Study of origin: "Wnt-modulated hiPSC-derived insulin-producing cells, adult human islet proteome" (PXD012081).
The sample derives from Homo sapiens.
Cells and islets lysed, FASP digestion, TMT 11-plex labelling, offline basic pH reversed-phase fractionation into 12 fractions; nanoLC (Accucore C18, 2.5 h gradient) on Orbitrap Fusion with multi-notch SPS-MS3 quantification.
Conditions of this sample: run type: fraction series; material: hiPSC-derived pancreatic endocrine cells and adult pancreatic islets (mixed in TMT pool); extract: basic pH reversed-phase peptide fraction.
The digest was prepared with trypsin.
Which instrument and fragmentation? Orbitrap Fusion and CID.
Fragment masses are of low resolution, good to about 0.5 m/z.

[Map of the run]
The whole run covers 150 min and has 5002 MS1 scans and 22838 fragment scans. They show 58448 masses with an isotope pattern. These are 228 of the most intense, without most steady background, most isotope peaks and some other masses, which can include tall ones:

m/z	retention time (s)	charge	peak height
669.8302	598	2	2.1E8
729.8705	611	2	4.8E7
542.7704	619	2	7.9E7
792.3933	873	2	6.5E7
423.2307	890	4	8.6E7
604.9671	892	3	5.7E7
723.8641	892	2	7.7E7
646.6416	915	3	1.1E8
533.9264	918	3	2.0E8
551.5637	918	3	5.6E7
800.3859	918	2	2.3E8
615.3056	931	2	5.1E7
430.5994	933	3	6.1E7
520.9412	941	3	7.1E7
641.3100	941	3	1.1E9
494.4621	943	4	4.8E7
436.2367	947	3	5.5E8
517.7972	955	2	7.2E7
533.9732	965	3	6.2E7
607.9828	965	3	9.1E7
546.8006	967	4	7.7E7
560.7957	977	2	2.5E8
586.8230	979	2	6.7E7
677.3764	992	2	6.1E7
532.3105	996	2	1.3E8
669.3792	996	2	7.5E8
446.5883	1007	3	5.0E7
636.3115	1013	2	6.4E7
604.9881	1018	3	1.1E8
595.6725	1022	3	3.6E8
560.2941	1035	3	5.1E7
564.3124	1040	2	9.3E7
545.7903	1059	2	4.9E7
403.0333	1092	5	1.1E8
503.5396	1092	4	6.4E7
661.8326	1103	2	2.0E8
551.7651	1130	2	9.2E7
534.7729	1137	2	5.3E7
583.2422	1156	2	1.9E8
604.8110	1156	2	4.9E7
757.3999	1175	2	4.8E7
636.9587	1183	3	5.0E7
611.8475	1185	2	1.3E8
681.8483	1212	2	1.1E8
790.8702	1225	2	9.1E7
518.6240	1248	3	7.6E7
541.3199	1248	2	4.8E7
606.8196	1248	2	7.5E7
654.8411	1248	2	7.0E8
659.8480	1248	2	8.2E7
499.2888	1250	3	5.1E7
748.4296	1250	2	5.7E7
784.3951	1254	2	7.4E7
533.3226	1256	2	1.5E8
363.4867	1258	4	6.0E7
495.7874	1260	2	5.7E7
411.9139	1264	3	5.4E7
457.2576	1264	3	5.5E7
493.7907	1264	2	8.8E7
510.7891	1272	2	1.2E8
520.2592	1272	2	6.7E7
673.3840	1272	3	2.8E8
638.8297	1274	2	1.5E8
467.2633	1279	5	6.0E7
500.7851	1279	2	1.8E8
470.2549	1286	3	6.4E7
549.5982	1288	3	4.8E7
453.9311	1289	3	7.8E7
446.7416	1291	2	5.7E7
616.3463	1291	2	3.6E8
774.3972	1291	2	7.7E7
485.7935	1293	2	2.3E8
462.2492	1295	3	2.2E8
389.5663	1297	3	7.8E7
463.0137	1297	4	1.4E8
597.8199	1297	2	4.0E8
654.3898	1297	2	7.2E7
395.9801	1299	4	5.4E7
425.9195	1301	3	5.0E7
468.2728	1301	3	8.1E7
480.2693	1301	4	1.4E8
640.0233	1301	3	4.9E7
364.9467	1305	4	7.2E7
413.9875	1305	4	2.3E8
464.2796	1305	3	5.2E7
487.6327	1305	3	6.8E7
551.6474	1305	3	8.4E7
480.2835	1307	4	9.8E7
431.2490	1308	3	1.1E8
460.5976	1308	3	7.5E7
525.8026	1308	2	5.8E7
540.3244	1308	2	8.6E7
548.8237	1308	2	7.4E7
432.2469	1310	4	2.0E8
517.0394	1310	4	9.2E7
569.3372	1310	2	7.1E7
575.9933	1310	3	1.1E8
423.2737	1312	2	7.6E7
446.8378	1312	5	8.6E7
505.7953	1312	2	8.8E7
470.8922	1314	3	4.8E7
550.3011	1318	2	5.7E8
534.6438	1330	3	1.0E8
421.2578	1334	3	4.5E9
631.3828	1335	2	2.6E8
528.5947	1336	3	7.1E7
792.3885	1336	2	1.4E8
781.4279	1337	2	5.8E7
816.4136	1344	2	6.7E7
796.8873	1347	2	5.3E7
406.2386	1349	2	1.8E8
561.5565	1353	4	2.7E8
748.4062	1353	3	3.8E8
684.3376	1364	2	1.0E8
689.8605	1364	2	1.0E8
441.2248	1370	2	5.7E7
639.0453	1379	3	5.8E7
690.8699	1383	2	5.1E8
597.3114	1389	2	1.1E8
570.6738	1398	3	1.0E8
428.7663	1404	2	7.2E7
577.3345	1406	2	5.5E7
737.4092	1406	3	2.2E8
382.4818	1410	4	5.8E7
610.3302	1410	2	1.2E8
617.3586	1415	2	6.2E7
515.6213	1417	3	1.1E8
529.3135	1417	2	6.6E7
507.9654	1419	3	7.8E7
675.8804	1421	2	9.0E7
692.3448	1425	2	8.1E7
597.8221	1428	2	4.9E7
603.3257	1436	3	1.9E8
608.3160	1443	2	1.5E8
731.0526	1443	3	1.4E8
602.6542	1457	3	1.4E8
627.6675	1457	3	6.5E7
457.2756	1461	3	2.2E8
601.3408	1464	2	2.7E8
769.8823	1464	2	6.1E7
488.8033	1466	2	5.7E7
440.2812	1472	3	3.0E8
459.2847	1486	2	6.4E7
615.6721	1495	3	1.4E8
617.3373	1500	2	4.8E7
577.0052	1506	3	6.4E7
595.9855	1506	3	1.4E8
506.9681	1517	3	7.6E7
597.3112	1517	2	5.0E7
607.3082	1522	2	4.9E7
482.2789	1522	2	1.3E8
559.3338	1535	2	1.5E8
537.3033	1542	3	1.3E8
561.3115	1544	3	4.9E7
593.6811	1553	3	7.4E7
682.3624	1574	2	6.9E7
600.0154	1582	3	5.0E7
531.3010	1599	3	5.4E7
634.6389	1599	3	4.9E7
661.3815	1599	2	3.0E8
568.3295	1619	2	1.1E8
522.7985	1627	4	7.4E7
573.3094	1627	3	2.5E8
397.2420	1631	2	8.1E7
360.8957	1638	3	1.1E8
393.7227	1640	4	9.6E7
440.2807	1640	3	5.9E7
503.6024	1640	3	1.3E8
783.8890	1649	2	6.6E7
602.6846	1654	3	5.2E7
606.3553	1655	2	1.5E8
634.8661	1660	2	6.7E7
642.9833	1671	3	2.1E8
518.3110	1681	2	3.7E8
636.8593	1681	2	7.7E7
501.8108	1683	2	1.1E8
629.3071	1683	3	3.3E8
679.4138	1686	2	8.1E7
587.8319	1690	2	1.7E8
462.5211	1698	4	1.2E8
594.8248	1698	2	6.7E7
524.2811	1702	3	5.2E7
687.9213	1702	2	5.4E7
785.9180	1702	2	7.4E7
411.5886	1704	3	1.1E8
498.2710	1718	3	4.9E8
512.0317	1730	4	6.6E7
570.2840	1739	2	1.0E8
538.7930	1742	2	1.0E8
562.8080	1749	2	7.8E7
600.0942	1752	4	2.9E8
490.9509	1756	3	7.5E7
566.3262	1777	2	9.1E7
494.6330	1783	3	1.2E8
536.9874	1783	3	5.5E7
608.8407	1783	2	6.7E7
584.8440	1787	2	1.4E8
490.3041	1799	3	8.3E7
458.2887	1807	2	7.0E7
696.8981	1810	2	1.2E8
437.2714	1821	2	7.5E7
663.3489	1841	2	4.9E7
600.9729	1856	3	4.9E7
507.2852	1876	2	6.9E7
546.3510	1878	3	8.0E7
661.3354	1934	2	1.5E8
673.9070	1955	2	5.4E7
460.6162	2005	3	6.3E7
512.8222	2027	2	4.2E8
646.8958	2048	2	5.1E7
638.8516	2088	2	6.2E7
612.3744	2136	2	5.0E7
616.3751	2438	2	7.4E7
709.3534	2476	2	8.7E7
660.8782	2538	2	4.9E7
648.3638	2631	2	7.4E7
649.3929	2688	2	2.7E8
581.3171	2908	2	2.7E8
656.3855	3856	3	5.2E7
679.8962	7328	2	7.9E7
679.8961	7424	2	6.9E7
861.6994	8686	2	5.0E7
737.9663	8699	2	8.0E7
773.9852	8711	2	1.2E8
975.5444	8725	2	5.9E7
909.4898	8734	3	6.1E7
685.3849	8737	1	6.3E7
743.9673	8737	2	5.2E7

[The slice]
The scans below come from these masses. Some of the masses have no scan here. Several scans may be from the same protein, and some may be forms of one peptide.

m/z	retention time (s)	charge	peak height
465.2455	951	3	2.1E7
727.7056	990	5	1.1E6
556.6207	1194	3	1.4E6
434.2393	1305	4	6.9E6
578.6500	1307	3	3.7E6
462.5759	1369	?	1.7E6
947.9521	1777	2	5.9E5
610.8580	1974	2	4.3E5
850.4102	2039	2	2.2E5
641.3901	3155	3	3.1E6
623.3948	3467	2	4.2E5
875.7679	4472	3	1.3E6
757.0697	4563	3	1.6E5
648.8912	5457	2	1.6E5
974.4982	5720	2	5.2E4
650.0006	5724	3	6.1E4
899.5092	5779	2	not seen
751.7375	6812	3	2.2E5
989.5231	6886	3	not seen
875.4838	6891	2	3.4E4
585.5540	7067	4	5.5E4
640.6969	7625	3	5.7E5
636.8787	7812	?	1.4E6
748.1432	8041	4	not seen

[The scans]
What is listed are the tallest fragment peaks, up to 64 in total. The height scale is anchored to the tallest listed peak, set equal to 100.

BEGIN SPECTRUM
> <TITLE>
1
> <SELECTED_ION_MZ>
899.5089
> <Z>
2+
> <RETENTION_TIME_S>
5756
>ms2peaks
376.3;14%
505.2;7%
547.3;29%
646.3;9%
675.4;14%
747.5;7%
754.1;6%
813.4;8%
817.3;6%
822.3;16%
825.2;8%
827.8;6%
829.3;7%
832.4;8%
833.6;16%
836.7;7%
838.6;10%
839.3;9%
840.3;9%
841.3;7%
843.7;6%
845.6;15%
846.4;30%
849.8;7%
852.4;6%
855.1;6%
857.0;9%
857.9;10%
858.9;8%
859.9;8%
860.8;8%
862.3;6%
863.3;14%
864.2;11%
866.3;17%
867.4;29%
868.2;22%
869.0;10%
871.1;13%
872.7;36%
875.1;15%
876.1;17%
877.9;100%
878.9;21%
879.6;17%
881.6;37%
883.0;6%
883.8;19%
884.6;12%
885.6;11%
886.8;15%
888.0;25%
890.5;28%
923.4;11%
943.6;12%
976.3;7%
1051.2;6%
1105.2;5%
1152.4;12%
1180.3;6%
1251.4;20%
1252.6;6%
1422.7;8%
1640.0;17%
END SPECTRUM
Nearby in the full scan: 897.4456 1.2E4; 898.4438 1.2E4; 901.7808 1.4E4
Assignment: (+229.16)-TTDVTQTFGIEK(+229.16)
Chance of being right: 90%
Source protein: Hepatocyte growth factor activator serine protease (HGFAC, Q04756)
Explained peaks: y1 +K(+229.16) 376.3, y2 +E 505.2, y4 +GI 675.4, y5 +F 822.3, y6 +T 923.4, y8 +TQ 1152.4, y9 +V 1251.4, b3 +(+229.16)-TTD 547.3, b4 +V 646.3, b5 +T 747.5, b7 +QT 976.3, b9 +FG 1180.3, b11 +IE 1422.7, precursor-H2O²⁺ 890.5, y9 13C 1252.6

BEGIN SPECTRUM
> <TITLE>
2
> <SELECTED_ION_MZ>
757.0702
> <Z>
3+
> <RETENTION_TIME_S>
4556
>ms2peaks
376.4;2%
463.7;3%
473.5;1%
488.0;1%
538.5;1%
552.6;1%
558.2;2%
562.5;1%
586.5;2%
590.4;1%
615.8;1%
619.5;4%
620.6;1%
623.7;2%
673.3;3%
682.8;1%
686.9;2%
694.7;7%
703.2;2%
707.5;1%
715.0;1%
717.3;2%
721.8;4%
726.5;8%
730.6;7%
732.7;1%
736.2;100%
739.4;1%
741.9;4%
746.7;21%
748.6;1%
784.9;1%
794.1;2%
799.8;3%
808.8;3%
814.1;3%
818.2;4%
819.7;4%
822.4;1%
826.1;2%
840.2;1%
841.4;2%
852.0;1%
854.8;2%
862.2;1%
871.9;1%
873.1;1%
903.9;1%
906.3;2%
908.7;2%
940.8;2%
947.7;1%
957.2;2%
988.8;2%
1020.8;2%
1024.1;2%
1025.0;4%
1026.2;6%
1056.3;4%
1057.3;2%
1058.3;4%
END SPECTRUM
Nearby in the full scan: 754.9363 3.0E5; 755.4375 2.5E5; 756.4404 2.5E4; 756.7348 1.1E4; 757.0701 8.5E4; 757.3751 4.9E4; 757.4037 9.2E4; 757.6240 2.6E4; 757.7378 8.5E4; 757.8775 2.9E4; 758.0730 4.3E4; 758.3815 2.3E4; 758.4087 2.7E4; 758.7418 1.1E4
Assignment: (+229.16)-C(+57.02)AEIDREM(+15.99)ISSLGVSK(+229.16)
Chance of being right: 99%
Source protein: DNA repair protein RAD50 (RAD50, Q92878)
Explained peaks: y4 619.5, y6 +SL 819.7, b12²⁺ 826.1, b13²⁺ +G 854.8, y4 13C 620.6

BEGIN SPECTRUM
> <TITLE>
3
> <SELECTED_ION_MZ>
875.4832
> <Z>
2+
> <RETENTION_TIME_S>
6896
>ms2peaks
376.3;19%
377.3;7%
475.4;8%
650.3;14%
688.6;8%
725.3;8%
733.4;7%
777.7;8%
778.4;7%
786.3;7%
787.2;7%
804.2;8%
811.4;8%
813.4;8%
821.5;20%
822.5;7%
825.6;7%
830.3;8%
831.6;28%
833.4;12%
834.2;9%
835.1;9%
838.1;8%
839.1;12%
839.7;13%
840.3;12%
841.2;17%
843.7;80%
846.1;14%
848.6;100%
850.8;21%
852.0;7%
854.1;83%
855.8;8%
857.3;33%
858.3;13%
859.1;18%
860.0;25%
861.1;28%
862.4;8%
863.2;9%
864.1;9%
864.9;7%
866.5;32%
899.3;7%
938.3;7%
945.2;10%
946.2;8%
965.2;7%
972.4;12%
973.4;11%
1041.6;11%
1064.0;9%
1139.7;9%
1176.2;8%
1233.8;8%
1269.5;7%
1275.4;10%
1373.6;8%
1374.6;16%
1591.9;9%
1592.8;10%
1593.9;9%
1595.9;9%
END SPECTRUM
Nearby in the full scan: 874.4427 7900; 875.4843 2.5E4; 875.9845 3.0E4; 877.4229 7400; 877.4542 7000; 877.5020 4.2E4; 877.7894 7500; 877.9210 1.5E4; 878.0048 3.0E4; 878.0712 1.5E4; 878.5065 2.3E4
Assignment: (+229.16)-FSFNSSYNVVK(+229.16)
Chance of being right: 90%
Source protein: Swi5-dependent recombination DNA repair protein 1 homolog (SFR1, Q86XK3)
Explained peaks: y1 +K(+229.16) 376.3, y2 +V 475.4, y4 +NV 688.6, y8 1139.7, y10 +SF 1373.6, b4 725.3, b6 +SS 899.3, b9 +YNV 1275.4, b10 +V 1374.6, precursor-H2O²⁺ 866.5

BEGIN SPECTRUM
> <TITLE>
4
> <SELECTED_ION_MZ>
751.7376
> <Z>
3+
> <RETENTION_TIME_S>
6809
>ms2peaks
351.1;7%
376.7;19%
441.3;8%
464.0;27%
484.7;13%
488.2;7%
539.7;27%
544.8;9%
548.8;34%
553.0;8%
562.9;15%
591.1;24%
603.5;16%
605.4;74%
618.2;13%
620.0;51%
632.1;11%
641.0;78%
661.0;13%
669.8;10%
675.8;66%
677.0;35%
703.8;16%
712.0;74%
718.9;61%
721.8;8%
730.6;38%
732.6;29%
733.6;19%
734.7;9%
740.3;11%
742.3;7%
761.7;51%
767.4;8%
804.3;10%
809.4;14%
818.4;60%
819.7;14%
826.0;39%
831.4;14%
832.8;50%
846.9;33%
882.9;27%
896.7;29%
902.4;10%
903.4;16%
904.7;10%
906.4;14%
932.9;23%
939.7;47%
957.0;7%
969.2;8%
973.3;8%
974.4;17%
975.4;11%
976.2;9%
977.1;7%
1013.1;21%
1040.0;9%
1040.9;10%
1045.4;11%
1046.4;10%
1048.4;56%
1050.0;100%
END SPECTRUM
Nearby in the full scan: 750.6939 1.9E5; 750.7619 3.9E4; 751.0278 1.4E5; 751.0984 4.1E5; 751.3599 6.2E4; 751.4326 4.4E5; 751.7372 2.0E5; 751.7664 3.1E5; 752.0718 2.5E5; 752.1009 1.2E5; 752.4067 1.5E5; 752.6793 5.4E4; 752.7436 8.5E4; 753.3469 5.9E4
Assignment: (+229.16)-C(+57.02)AEIDREMISSLGVSK(+229.16)
Chance of being right: 99%
Source protein: DNA repair protein RAD50 (RAD50, Q92878)
Explained peaks: y5 732.6, y6 +S 819.7, y7 +S 906.4, y13²⁺ 832.8, y15²⁺ +AE 932.9, b5 818.4, b6 +R 974.4, b6²⁺ 488.2, b8²⁺ +EM 618.2, b11²⁺ +ISS 761.7, b13²⁺ +LG 846.9, b15²⁺ +VS 939.7, b6 13C 975.4

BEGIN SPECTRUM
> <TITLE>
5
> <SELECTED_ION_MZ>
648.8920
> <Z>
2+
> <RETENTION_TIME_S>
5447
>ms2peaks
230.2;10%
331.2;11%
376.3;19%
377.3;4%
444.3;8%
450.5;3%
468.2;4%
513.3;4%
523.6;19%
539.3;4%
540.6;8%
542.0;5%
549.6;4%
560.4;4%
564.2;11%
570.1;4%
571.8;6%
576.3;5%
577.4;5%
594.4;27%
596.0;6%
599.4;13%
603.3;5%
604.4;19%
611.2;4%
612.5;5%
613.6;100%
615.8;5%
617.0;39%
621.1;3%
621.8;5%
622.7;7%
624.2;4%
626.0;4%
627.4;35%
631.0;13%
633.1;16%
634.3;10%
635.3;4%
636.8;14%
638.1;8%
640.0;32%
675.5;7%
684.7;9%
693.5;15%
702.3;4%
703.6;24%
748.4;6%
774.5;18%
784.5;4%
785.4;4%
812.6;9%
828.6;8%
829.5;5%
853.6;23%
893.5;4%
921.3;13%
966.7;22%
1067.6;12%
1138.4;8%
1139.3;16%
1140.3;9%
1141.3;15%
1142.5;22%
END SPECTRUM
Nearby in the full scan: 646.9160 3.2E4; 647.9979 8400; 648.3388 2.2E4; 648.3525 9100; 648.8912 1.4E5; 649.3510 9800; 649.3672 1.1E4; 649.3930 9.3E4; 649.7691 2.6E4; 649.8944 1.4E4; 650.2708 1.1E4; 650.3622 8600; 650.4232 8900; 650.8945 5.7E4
Assignment: (+229.16)-TLC(+57.02)VAFK(+229.16)
Chance of being right: 99%
Source protein: Phospholipid-transporting ATPase IG (ATP11C, Q8NB49)
Explained peaks: y1 +K(+229.16) 376.3, y2 +F 523.6, y3 +A 594.4, y4 +V 693.5, y5 +C(+57.02) 853.6, y6 +L 966.7, b1 +(+229.16)-T 331.2, b2 +L 444.3, b3 +C(+57.02) 604.4, b5 +VA 774.5, y3-NH3 577.4, precursor-H2O²⁺ 640.0, y1 13C 377.3

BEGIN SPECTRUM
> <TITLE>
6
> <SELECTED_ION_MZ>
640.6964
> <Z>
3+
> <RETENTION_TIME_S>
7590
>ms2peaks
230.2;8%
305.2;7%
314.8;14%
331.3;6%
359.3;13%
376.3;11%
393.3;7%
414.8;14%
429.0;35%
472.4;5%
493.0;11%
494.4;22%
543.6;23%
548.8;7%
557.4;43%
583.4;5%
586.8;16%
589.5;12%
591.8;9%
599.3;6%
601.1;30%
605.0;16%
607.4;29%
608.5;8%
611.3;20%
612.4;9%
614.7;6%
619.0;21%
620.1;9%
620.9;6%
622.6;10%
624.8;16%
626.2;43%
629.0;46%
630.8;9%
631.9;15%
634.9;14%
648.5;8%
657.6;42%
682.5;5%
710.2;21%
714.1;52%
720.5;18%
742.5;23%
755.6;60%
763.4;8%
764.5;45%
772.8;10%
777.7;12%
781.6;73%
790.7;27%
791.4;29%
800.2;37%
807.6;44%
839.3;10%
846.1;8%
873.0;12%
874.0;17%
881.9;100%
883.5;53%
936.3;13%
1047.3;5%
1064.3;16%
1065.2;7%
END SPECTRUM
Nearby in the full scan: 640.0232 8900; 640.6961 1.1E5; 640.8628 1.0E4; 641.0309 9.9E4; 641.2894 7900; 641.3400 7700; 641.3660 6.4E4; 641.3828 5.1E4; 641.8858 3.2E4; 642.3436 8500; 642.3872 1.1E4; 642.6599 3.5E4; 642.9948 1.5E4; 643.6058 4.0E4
Assignment: (+229.16)-ELRVEQESLLTAFR
Chance of being right: 99%
Source protein: Ataxin-10 (ATXN10, Q9UBB4)
Explained peaks: y3 +AFR 393.3, y4 +T 494.4, y5 +L 607.4, y6 +L 720.5, y7 +S 807.6, y13²⁺ 781.6, b1 +(+229.16)-E 359.3, b2 +L 472.4, b3²⁺ +R 314.8, b5²⁺ +VE 429.0, b6²⁺ +Q 493.0, b7²⁺ +E 557.4, b8²⁺ +S 601.1, b9²⁺ +L 657.6, b10²⁺ +L 714.1, b11²⁺ +T 764.5, b12²⁺ +A 800.2, b13²⁺ +F 874.0, y2-NH3 305.2, y3-NH3 376.3, b9-H2O²⁺ 648.5, b11-H2O²⁺ 755.6, a1 331.3, precursor-H2O³⁺ 634.9, y5 13C 608.5

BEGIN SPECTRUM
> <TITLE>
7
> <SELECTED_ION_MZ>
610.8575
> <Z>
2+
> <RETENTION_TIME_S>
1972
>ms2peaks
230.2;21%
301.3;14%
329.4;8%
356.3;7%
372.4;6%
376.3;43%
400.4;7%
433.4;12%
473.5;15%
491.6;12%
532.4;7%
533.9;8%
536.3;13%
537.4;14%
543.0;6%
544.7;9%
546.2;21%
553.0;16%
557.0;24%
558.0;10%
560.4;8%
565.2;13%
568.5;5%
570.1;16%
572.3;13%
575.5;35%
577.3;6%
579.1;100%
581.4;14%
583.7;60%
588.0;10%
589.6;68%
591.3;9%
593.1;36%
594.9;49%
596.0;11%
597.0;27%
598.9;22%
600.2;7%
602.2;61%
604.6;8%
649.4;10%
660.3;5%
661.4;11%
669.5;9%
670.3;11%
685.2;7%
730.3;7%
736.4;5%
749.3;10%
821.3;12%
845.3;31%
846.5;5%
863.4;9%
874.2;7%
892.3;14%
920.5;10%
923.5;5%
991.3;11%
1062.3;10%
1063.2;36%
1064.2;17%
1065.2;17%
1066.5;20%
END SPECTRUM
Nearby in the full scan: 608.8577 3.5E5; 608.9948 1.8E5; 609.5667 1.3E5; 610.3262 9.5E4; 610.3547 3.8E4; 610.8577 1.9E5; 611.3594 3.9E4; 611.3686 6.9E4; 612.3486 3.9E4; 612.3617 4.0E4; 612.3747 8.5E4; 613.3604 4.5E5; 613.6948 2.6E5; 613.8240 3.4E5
Assignment: (+229.16)-AVC(+57.02)GLDK(+229.16)
Chance of being right: 99%
Source protein: snRNA-activating protein complex subunit 3 (SNAPC3, Q92966)
Explained peaks: y1 +K(+229.16) 376.3, y3 +LD 604.6, y4 +G 661.4, y5 +C(+57.02) 821.3, y6 +V 920.5, b1 +(+229.16)-A 301.3, b2 +V 400.4, b3 +C(+57.02) 560.4, b5 +GL 730.3, b6 +D 845.3, a2 372.4, a3 532.4, precursor-H2O²⁺ 602.2

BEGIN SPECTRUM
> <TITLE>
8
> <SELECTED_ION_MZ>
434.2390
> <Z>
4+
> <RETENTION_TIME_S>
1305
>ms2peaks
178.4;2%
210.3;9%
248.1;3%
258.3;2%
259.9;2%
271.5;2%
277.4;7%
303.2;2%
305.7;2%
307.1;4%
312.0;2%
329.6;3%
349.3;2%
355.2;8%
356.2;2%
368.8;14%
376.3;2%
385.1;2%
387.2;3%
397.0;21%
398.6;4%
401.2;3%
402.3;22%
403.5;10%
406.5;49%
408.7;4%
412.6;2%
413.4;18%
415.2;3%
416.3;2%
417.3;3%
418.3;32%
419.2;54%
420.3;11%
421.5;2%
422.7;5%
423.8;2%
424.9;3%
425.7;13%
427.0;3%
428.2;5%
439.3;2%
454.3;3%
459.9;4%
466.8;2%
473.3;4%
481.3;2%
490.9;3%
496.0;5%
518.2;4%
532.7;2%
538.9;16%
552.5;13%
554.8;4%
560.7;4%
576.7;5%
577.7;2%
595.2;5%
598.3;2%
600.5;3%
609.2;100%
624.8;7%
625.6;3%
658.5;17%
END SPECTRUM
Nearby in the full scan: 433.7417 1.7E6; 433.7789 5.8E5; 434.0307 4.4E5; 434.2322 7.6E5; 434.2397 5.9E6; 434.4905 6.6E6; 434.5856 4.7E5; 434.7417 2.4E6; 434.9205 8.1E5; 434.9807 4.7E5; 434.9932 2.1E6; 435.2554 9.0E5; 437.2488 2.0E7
Assignment: (+229.16)-RRDEM(+15.99)LGLVPM(+15.99)R
Chance of being right: 85%
Lower-ranked matches: something else, probability 15%
Source protein: DNA repair protein RAD50 (RAD50, Q92878)
Explained peaks: y3 +PM(+15.99)R 419.2, y3²⁺ 210.3, y4 +V 518.2, b7²⁺ 552.5, b7³⁺ 368.8, b8²⁺ +L 609.2, b8³⁺ 406.5, b9²⁺ +V 658.5, y3-NH3 402.3, y3 13C 420.3

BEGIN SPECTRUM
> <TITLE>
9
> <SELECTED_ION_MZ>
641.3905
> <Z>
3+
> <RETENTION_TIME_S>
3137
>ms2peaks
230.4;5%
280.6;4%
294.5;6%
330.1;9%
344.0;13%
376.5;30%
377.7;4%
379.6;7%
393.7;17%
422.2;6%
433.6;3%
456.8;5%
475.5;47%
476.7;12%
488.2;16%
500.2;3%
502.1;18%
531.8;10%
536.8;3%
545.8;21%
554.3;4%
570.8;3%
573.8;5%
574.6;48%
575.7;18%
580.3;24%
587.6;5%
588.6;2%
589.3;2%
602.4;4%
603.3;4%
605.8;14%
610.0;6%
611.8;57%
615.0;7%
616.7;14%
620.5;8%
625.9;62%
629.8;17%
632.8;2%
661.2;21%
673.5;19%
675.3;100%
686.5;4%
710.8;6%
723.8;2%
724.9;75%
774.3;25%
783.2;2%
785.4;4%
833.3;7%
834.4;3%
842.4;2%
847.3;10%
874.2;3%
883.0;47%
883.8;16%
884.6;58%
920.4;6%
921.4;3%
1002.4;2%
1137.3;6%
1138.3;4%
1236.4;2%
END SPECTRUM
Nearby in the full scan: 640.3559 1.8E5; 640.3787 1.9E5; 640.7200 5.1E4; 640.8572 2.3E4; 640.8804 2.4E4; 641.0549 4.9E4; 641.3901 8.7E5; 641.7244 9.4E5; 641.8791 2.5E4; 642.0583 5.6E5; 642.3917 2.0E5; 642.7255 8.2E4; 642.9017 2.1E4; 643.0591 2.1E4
Assignment: (+229.16)-K(+229.16)VVGC(+57.02)SC(+57.02)VVVK(+229.16)
Chance of being right: 99%
Source protein: Small ribosomal subunit protein eS12 (RPS12, P25398)
Explained peaks: y1 +K(+229.16) 376.5, y2 +V 475.5, y3 +V 574.6, y4 +V 673.5, b1 +(+229.16)-K(+229.16) 587.6, b1²⁺ 294.5, b2 +V 686.5, b2²⁺ 344.0, b3²⁺ +V 393.7, b5²⁺ +GC(+57.02) 502.1, b6²⁺ +S 545.8, b8²⁺ +C(+57.02)V 675.3, b9²⁺ +V 724.9, b10²⁺ +V 774.3, b7-H2O²⁺ 616.7, y1 13C 377.7, y2 13C 476.7, y3 13C 575.7, b1 13C 588.6

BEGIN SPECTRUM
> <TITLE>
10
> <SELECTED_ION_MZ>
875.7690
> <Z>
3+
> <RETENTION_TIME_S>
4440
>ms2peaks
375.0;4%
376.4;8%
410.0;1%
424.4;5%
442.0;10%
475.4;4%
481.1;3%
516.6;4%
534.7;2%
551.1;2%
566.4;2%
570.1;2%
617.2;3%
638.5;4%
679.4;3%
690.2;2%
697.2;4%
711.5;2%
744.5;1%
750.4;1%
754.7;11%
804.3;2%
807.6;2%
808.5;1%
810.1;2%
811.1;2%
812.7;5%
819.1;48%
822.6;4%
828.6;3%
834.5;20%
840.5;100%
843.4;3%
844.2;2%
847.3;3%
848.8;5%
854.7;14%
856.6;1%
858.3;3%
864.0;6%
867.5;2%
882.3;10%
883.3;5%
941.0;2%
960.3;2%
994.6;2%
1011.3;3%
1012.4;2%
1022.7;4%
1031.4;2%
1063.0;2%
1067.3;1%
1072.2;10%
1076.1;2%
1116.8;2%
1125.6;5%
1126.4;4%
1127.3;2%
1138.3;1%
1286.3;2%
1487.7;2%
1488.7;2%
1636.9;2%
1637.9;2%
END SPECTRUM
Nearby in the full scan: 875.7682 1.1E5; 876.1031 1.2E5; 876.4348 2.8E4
Assignment: not identified

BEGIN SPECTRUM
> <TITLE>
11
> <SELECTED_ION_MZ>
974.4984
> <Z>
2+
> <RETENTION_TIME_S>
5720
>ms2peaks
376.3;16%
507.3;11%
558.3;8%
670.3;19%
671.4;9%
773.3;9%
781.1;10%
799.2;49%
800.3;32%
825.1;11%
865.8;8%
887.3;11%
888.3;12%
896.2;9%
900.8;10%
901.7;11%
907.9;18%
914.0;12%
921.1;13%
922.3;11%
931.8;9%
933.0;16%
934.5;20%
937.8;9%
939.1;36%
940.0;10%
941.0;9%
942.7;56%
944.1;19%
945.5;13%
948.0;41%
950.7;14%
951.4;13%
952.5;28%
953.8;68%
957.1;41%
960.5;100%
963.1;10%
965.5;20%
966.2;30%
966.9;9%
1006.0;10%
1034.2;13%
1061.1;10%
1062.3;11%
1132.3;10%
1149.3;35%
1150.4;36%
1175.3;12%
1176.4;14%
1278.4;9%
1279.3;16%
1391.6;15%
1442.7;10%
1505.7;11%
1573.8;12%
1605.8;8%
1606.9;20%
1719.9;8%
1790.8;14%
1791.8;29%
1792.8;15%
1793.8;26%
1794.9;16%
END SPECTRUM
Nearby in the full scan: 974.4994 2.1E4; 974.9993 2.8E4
Assignment: (+229.16)-LTNSQNFDEYMK(+229.16)
Chance of being right: 99%
Source protein: Fatty acid-binding protein, brain (FABP7, O15540)
Explained peaks: y1 +K(+229.16) 376.3, y2 +M 507.3, y3 +Y 670.3, y4 +E 799.2, y7 +NFD 1175.3, y11 1605.8, b3 +(+229.16)-LTN 558.3, b5 +SQ 773.3, b6 +N 887.3, b8 +FD 1149.3, b9 +E 1278.4, y5-H2O 896.2, b8-NH3 1132.3, precursor-H2O²⁺ 965.5, y3 13C 671.4, y4 13C 800.3

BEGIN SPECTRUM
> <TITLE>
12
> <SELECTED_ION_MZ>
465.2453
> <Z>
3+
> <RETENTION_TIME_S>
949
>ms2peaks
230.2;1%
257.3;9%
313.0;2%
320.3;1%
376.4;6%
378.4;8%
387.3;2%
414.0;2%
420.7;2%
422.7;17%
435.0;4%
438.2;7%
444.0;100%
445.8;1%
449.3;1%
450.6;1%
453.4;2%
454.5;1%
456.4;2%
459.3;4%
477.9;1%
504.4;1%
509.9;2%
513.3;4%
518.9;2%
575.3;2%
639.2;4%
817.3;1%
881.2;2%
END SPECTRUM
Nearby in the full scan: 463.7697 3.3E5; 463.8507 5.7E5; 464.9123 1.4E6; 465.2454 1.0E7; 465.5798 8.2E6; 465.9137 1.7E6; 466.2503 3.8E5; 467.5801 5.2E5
Assignment: (+229.16)-M(+15.99)M(+15.99)DLEHK(+229.16)
Chance of being right: 98%
Source protein: Chromodomain-helicase-DNA-binding protein 7 (CHD7, Q9P2D1)
Explained peaks: y1 +K(+229.16) 376.4, y2 +H 513.3, y2²⁺ 257.3, y4²⁺ +LE 378.4, b3 +(+229.16)-M(+15.99)M(+15.99)D 639.2, precursor-H2O³⁺ 459.3

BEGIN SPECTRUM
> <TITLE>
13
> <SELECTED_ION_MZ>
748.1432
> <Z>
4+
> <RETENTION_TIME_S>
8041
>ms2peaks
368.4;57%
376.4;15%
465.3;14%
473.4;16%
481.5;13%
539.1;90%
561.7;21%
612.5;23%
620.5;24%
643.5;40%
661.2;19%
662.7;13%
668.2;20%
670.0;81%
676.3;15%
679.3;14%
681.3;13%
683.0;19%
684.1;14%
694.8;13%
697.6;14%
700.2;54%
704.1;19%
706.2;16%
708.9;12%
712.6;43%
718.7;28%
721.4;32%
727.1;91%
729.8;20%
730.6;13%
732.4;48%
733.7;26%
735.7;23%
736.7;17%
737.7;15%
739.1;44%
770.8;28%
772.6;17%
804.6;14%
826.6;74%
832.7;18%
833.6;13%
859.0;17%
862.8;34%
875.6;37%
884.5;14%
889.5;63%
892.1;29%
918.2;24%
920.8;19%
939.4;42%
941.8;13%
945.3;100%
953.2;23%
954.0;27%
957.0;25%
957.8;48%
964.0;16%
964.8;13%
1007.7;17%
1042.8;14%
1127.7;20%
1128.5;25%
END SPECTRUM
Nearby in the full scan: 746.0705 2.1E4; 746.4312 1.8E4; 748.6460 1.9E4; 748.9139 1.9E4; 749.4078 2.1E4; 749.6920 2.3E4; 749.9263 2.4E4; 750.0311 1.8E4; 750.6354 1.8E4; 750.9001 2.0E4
Assignment: (+229.16)-HRPDLLDFDSLSK(+229.16)DNVFENNR
Chance of being right: 99%
Source protein: MICAL-like protein 1 (MICALL1, Q8N3F8)
Explained peaks: y5 679.3, y9²⁺ 683.0, y12²⁺ +SLS 826.6, y14²⁺ +FD 957.8, b3 +(+229.16)-HRP 620.5, b4²⁺ +D 368.4, b6²⁺ +LL 481.5, b7²⁺ +D 539.1, b8²⁺ +F 612.5, b9²⁺ +D 670.0, b14³⁺ 700.2, b20³⁺ 939.4

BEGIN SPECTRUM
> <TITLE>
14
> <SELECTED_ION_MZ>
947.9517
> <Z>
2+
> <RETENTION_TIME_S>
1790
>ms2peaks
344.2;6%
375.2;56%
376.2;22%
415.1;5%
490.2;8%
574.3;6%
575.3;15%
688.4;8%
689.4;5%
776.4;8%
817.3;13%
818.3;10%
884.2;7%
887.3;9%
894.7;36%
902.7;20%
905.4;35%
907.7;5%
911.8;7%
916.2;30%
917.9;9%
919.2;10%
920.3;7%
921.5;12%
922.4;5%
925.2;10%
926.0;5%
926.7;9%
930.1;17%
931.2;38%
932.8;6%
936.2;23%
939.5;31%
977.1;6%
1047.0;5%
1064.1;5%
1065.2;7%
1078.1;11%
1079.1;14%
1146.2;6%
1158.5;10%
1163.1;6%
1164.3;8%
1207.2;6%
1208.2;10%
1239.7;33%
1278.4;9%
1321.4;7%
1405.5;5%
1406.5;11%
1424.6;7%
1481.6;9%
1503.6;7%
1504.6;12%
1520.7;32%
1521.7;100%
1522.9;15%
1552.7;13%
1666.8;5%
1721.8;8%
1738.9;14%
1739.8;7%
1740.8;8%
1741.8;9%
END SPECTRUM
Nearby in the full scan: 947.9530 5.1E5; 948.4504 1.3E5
Assignment: (+229.16)-NAC(+57.02)IEC(+57.02)SVNQN(+0.98)SIR
Chance of being right: 95%
Source protein: Ataxin-10 (ATXN10, Q9UBB4)
Explained peaks: y3 +SIR 375.2, y4 +N(+0.98) 490.2, y9 1078.1, y13²⁺ 776.4, b1 +(+229.16)-N 344.2, b2 +A 415.1, b3 +C(+57.02) 575.3, b4 +I 688.4, b5 +E 817.3, b10 1405.5, b11 +N(+0.98) 1520.7, b11-NH3 1503.6, b4 13C 689.4

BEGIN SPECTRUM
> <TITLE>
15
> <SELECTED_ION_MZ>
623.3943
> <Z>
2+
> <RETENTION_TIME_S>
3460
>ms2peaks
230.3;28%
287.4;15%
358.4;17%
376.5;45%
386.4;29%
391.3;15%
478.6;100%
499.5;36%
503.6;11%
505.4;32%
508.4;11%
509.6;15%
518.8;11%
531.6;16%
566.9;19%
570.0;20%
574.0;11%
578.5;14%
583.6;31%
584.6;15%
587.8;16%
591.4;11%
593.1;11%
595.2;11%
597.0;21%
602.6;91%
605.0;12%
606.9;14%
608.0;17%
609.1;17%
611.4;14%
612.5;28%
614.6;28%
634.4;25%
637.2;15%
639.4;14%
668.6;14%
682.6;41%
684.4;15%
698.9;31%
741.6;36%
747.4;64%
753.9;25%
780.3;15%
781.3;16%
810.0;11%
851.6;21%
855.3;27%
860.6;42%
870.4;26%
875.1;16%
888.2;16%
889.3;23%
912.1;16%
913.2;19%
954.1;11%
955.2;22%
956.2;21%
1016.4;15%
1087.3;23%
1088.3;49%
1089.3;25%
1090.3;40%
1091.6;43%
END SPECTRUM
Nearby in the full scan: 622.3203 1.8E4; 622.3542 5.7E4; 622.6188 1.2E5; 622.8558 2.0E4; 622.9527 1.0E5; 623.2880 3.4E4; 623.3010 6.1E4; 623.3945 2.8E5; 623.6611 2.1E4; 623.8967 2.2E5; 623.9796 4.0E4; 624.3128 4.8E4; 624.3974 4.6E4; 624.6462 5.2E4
Assignment: (+229.16)-GVLLEEK(+229.16)
Chance of being right: 99%
Source protein: MICAL-like protein 1 (MICALL1, Q8N3F8)
Explained peaks: y1 +K(+229.16) 376.5, y2 +E 505.4, y3 +E 634.4, y4 +L 747.4, y5 +L 860.6, b1 +(+229.16)-G 287.4, b2 +V 386.4, b3 +L 499.5, b4 +L 612.5, b5 +E 741.6, a2 or y1-H2O 358.4, precursor-H2O²⁺ 614.6

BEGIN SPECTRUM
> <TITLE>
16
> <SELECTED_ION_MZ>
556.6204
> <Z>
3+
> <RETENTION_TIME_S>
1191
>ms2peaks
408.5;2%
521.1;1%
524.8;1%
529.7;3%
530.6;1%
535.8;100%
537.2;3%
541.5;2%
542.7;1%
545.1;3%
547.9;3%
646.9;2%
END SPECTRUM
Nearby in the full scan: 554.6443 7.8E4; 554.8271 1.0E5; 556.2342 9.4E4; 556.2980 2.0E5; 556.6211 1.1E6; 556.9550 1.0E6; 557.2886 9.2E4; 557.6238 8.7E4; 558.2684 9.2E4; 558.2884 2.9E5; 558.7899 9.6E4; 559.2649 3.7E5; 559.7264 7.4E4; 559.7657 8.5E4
Assignment: (+229.16)-M(+15.99)LHYDSEGNK(+229.16)
Chance of being right: 60%
Lower-ranked matches: something else, probability 40%
Source protein: snRNA-activating protein complex subunit 3 (SNAPC3, Q92966), if the peptide is right
Explained peaks: none

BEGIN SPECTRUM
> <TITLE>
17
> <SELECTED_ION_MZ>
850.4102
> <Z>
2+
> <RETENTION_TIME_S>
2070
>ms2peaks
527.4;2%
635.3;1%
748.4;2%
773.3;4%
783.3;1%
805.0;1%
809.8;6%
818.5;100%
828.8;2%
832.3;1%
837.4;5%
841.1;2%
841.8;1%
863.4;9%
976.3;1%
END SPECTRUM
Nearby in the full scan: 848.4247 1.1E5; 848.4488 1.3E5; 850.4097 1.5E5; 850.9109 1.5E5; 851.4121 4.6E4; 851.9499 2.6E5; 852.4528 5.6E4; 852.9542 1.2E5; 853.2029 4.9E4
Assignment: (+229.16)-NQYIDLM(+15.99)NQC(+57.02)R
Chance of being right: 90%
Source protein: Protein FAM91A1 (FAM91A1, Q658Y4)
Explained peaks: y6 837.4, b3 +(+229.16)-NQY 635.3, b4 +I 748.4, b5 +D 863.4

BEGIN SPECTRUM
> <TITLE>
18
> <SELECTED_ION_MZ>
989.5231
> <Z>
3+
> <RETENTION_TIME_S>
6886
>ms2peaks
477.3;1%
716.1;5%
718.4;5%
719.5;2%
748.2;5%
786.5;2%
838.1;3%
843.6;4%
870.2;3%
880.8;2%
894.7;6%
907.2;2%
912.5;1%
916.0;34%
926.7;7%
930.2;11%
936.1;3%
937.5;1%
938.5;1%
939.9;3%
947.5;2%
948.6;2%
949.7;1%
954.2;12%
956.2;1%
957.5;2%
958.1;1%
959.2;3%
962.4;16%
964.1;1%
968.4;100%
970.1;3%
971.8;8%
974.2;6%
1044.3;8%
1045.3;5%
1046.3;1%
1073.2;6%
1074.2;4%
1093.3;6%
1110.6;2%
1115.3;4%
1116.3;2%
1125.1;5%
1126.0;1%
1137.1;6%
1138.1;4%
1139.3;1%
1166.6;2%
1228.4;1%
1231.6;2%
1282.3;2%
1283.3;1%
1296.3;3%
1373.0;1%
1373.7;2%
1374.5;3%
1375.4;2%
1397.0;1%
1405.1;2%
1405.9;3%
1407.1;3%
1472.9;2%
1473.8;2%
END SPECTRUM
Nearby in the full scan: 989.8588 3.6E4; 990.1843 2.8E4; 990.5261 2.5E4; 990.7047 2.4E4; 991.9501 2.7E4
Assignment: (+229.16)-M(+15.99)EEIC(+57.02)GGDK(+229.16)PFLAPNDLQTK(+229.16)
Chance of being right: 99%
Source protein: Atlastin-1 (ATL1, Q8WXF7)
Explained peaks: y4 718.4, y7 +PND 1044.3, y8 +A 1115.3, y12²⁺ 916.0, y17²⁺ 1166.6, b4 748.2, b8 1137.1, b13²⁺ 962.4, b16²⁺ +PND 1125.1, b19²⁺ +LQT 1296.3, y6-NH3 930.2, y4 13C 719.5, y7 13C 1045.3, y8 13C 1116.3, b8 13C 1138.1

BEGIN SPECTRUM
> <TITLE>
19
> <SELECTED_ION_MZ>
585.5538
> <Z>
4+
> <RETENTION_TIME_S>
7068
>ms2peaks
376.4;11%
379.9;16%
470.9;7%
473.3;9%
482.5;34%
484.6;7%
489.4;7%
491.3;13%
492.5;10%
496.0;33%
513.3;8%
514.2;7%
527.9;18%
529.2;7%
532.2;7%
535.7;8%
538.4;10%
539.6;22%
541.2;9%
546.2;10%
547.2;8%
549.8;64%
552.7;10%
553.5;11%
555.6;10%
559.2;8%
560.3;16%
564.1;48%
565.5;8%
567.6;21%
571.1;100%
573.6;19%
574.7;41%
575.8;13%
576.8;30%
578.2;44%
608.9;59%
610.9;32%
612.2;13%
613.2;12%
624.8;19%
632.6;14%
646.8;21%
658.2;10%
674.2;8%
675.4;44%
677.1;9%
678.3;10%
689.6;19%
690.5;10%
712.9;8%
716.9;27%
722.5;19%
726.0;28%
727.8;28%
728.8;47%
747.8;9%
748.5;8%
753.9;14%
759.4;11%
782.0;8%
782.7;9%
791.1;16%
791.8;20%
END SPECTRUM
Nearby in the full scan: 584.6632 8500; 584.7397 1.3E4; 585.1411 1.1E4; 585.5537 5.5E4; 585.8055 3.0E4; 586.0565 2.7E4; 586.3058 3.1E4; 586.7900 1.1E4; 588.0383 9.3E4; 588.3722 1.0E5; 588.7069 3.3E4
Assignment: (+229.16)-GRWESFVEETLTETNRR
Chance of being right: 99%
Source protein: Serine/threonine-protein phosphatase 6 regulatory subunit 2 (PPP6R2, O75170)
Explained peaks: y4 546.2, y5 +E 675.4, y8²⁺ +TLT 496.0, y9²⁺ +E 560.3, y10²⁺ +E 624.8, y14³⁺ 571.1, b8²⁺ 610.9, b10²⁺ +ET 726.0, y4-NH3 529.2, b11²⁺ or y13-H2O²⁺ 782.7

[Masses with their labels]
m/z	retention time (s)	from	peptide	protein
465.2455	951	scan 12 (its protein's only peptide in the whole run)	(+229.16)-M(+15.99)M(+15.99)DLEHK(+229.16)	CHD7 (rests on one peptide)
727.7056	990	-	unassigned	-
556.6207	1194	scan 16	(+229.16)-M(+15.99)LHYDSEGNK(+229.16) (uncertain)	SNAPC3, if the peptide is right
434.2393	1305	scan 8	(+229.16)-RRDEM(+15.99)LGLVPM(+15.99)R	RAD50
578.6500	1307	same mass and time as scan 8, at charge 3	(+229.16)-RRDEM(+15.99)LGLVPM(+15.99)R	RAD50
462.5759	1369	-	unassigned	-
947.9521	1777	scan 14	(+229.16)-NAC(+57.02)IEC(+57.02)SVNQN(+0.98)SIR	ATXN10
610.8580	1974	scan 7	(+229.16)-AVC(+57.02)GLDK(+229.16)	SNAPC3
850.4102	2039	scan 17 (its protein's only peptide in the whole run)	(+229.16)-NQYIDLM(+15.99)NQC(+57.02)R	FAM91A1 (rests on one peptide)
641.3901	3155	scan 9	(+229.16)-K(+229.16)VVGC(+57.02)SC(+57.02)VVVK(+229.16)	RPS12
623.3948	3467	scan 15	(+229.16)-GVLLEEK(+229.16)	MICALL1
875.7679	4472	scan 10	unassigned	-
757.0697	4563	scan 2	(+229.16)-C(+57.02)AEIDREM(+15.99)ISSLGVSK(+229.16)	RAD50
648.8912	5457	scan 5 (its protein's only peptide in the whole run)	(+229.16)-TLC(+57.02)VAFK(+229.16)	ATP11C (rests on one peptide)
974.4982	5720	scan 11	(+229.16)-LTNSQNFDEYMK(+229.16)	FABP7
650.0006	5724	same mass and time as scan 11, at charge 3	(+229.16)-LTNSQNFDEYMK(+229.16)	FABP7
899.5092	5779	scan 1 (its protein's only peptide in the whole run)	(+229.16)-TTDVTQTFGIEK(+229.16)	HGFAC (rests on one peptide)
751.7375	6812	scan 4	(+229.16)-C(+57.02)AEIDREMISSLGVSK(+229.16)	RAD50
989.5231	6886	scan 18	(+229.16)-M(+15.99)EEIC(+57.02)GGDK(+229.16)PFLAPNDLQTK(+229.16)	ATL1
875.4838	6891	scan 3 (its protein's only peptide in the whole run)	(+229.16)-FSFNSSYNVVK(+229.16)	SFR1 (rests on one peptide)
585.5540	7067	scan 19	(+229.16)-GRWESFVEETLTETNRR	PPP6R2
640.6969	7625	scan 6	(+229.16)-ELRVEQESLLTAFR	ATXN10
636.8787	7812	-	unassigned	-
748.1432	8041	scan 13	(+229.16)-HRPDLLDFDSLSK(+229.16)DNVFENNR	MICALL1

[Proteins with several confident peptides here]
- Scans 2, 4 and 8: 2 peptides of DNA repair protein RAD50 (RAD50, Q92878). These scans cover residues 133-148 and 725-736 of its 1312 residues.
- Scans 6 and 14: 2 peptides of Ataxin-10 (ATXN10, Q9UBB4). These scans cover residues 90-103 and 120-133 of its 475 residues.
- Scans 13 and 15: 2 peptides of MICAL-like protein 1 (MICALL1, Q8N3F8). These scans cover residues 44-64 and 702-708 of its 863 residues.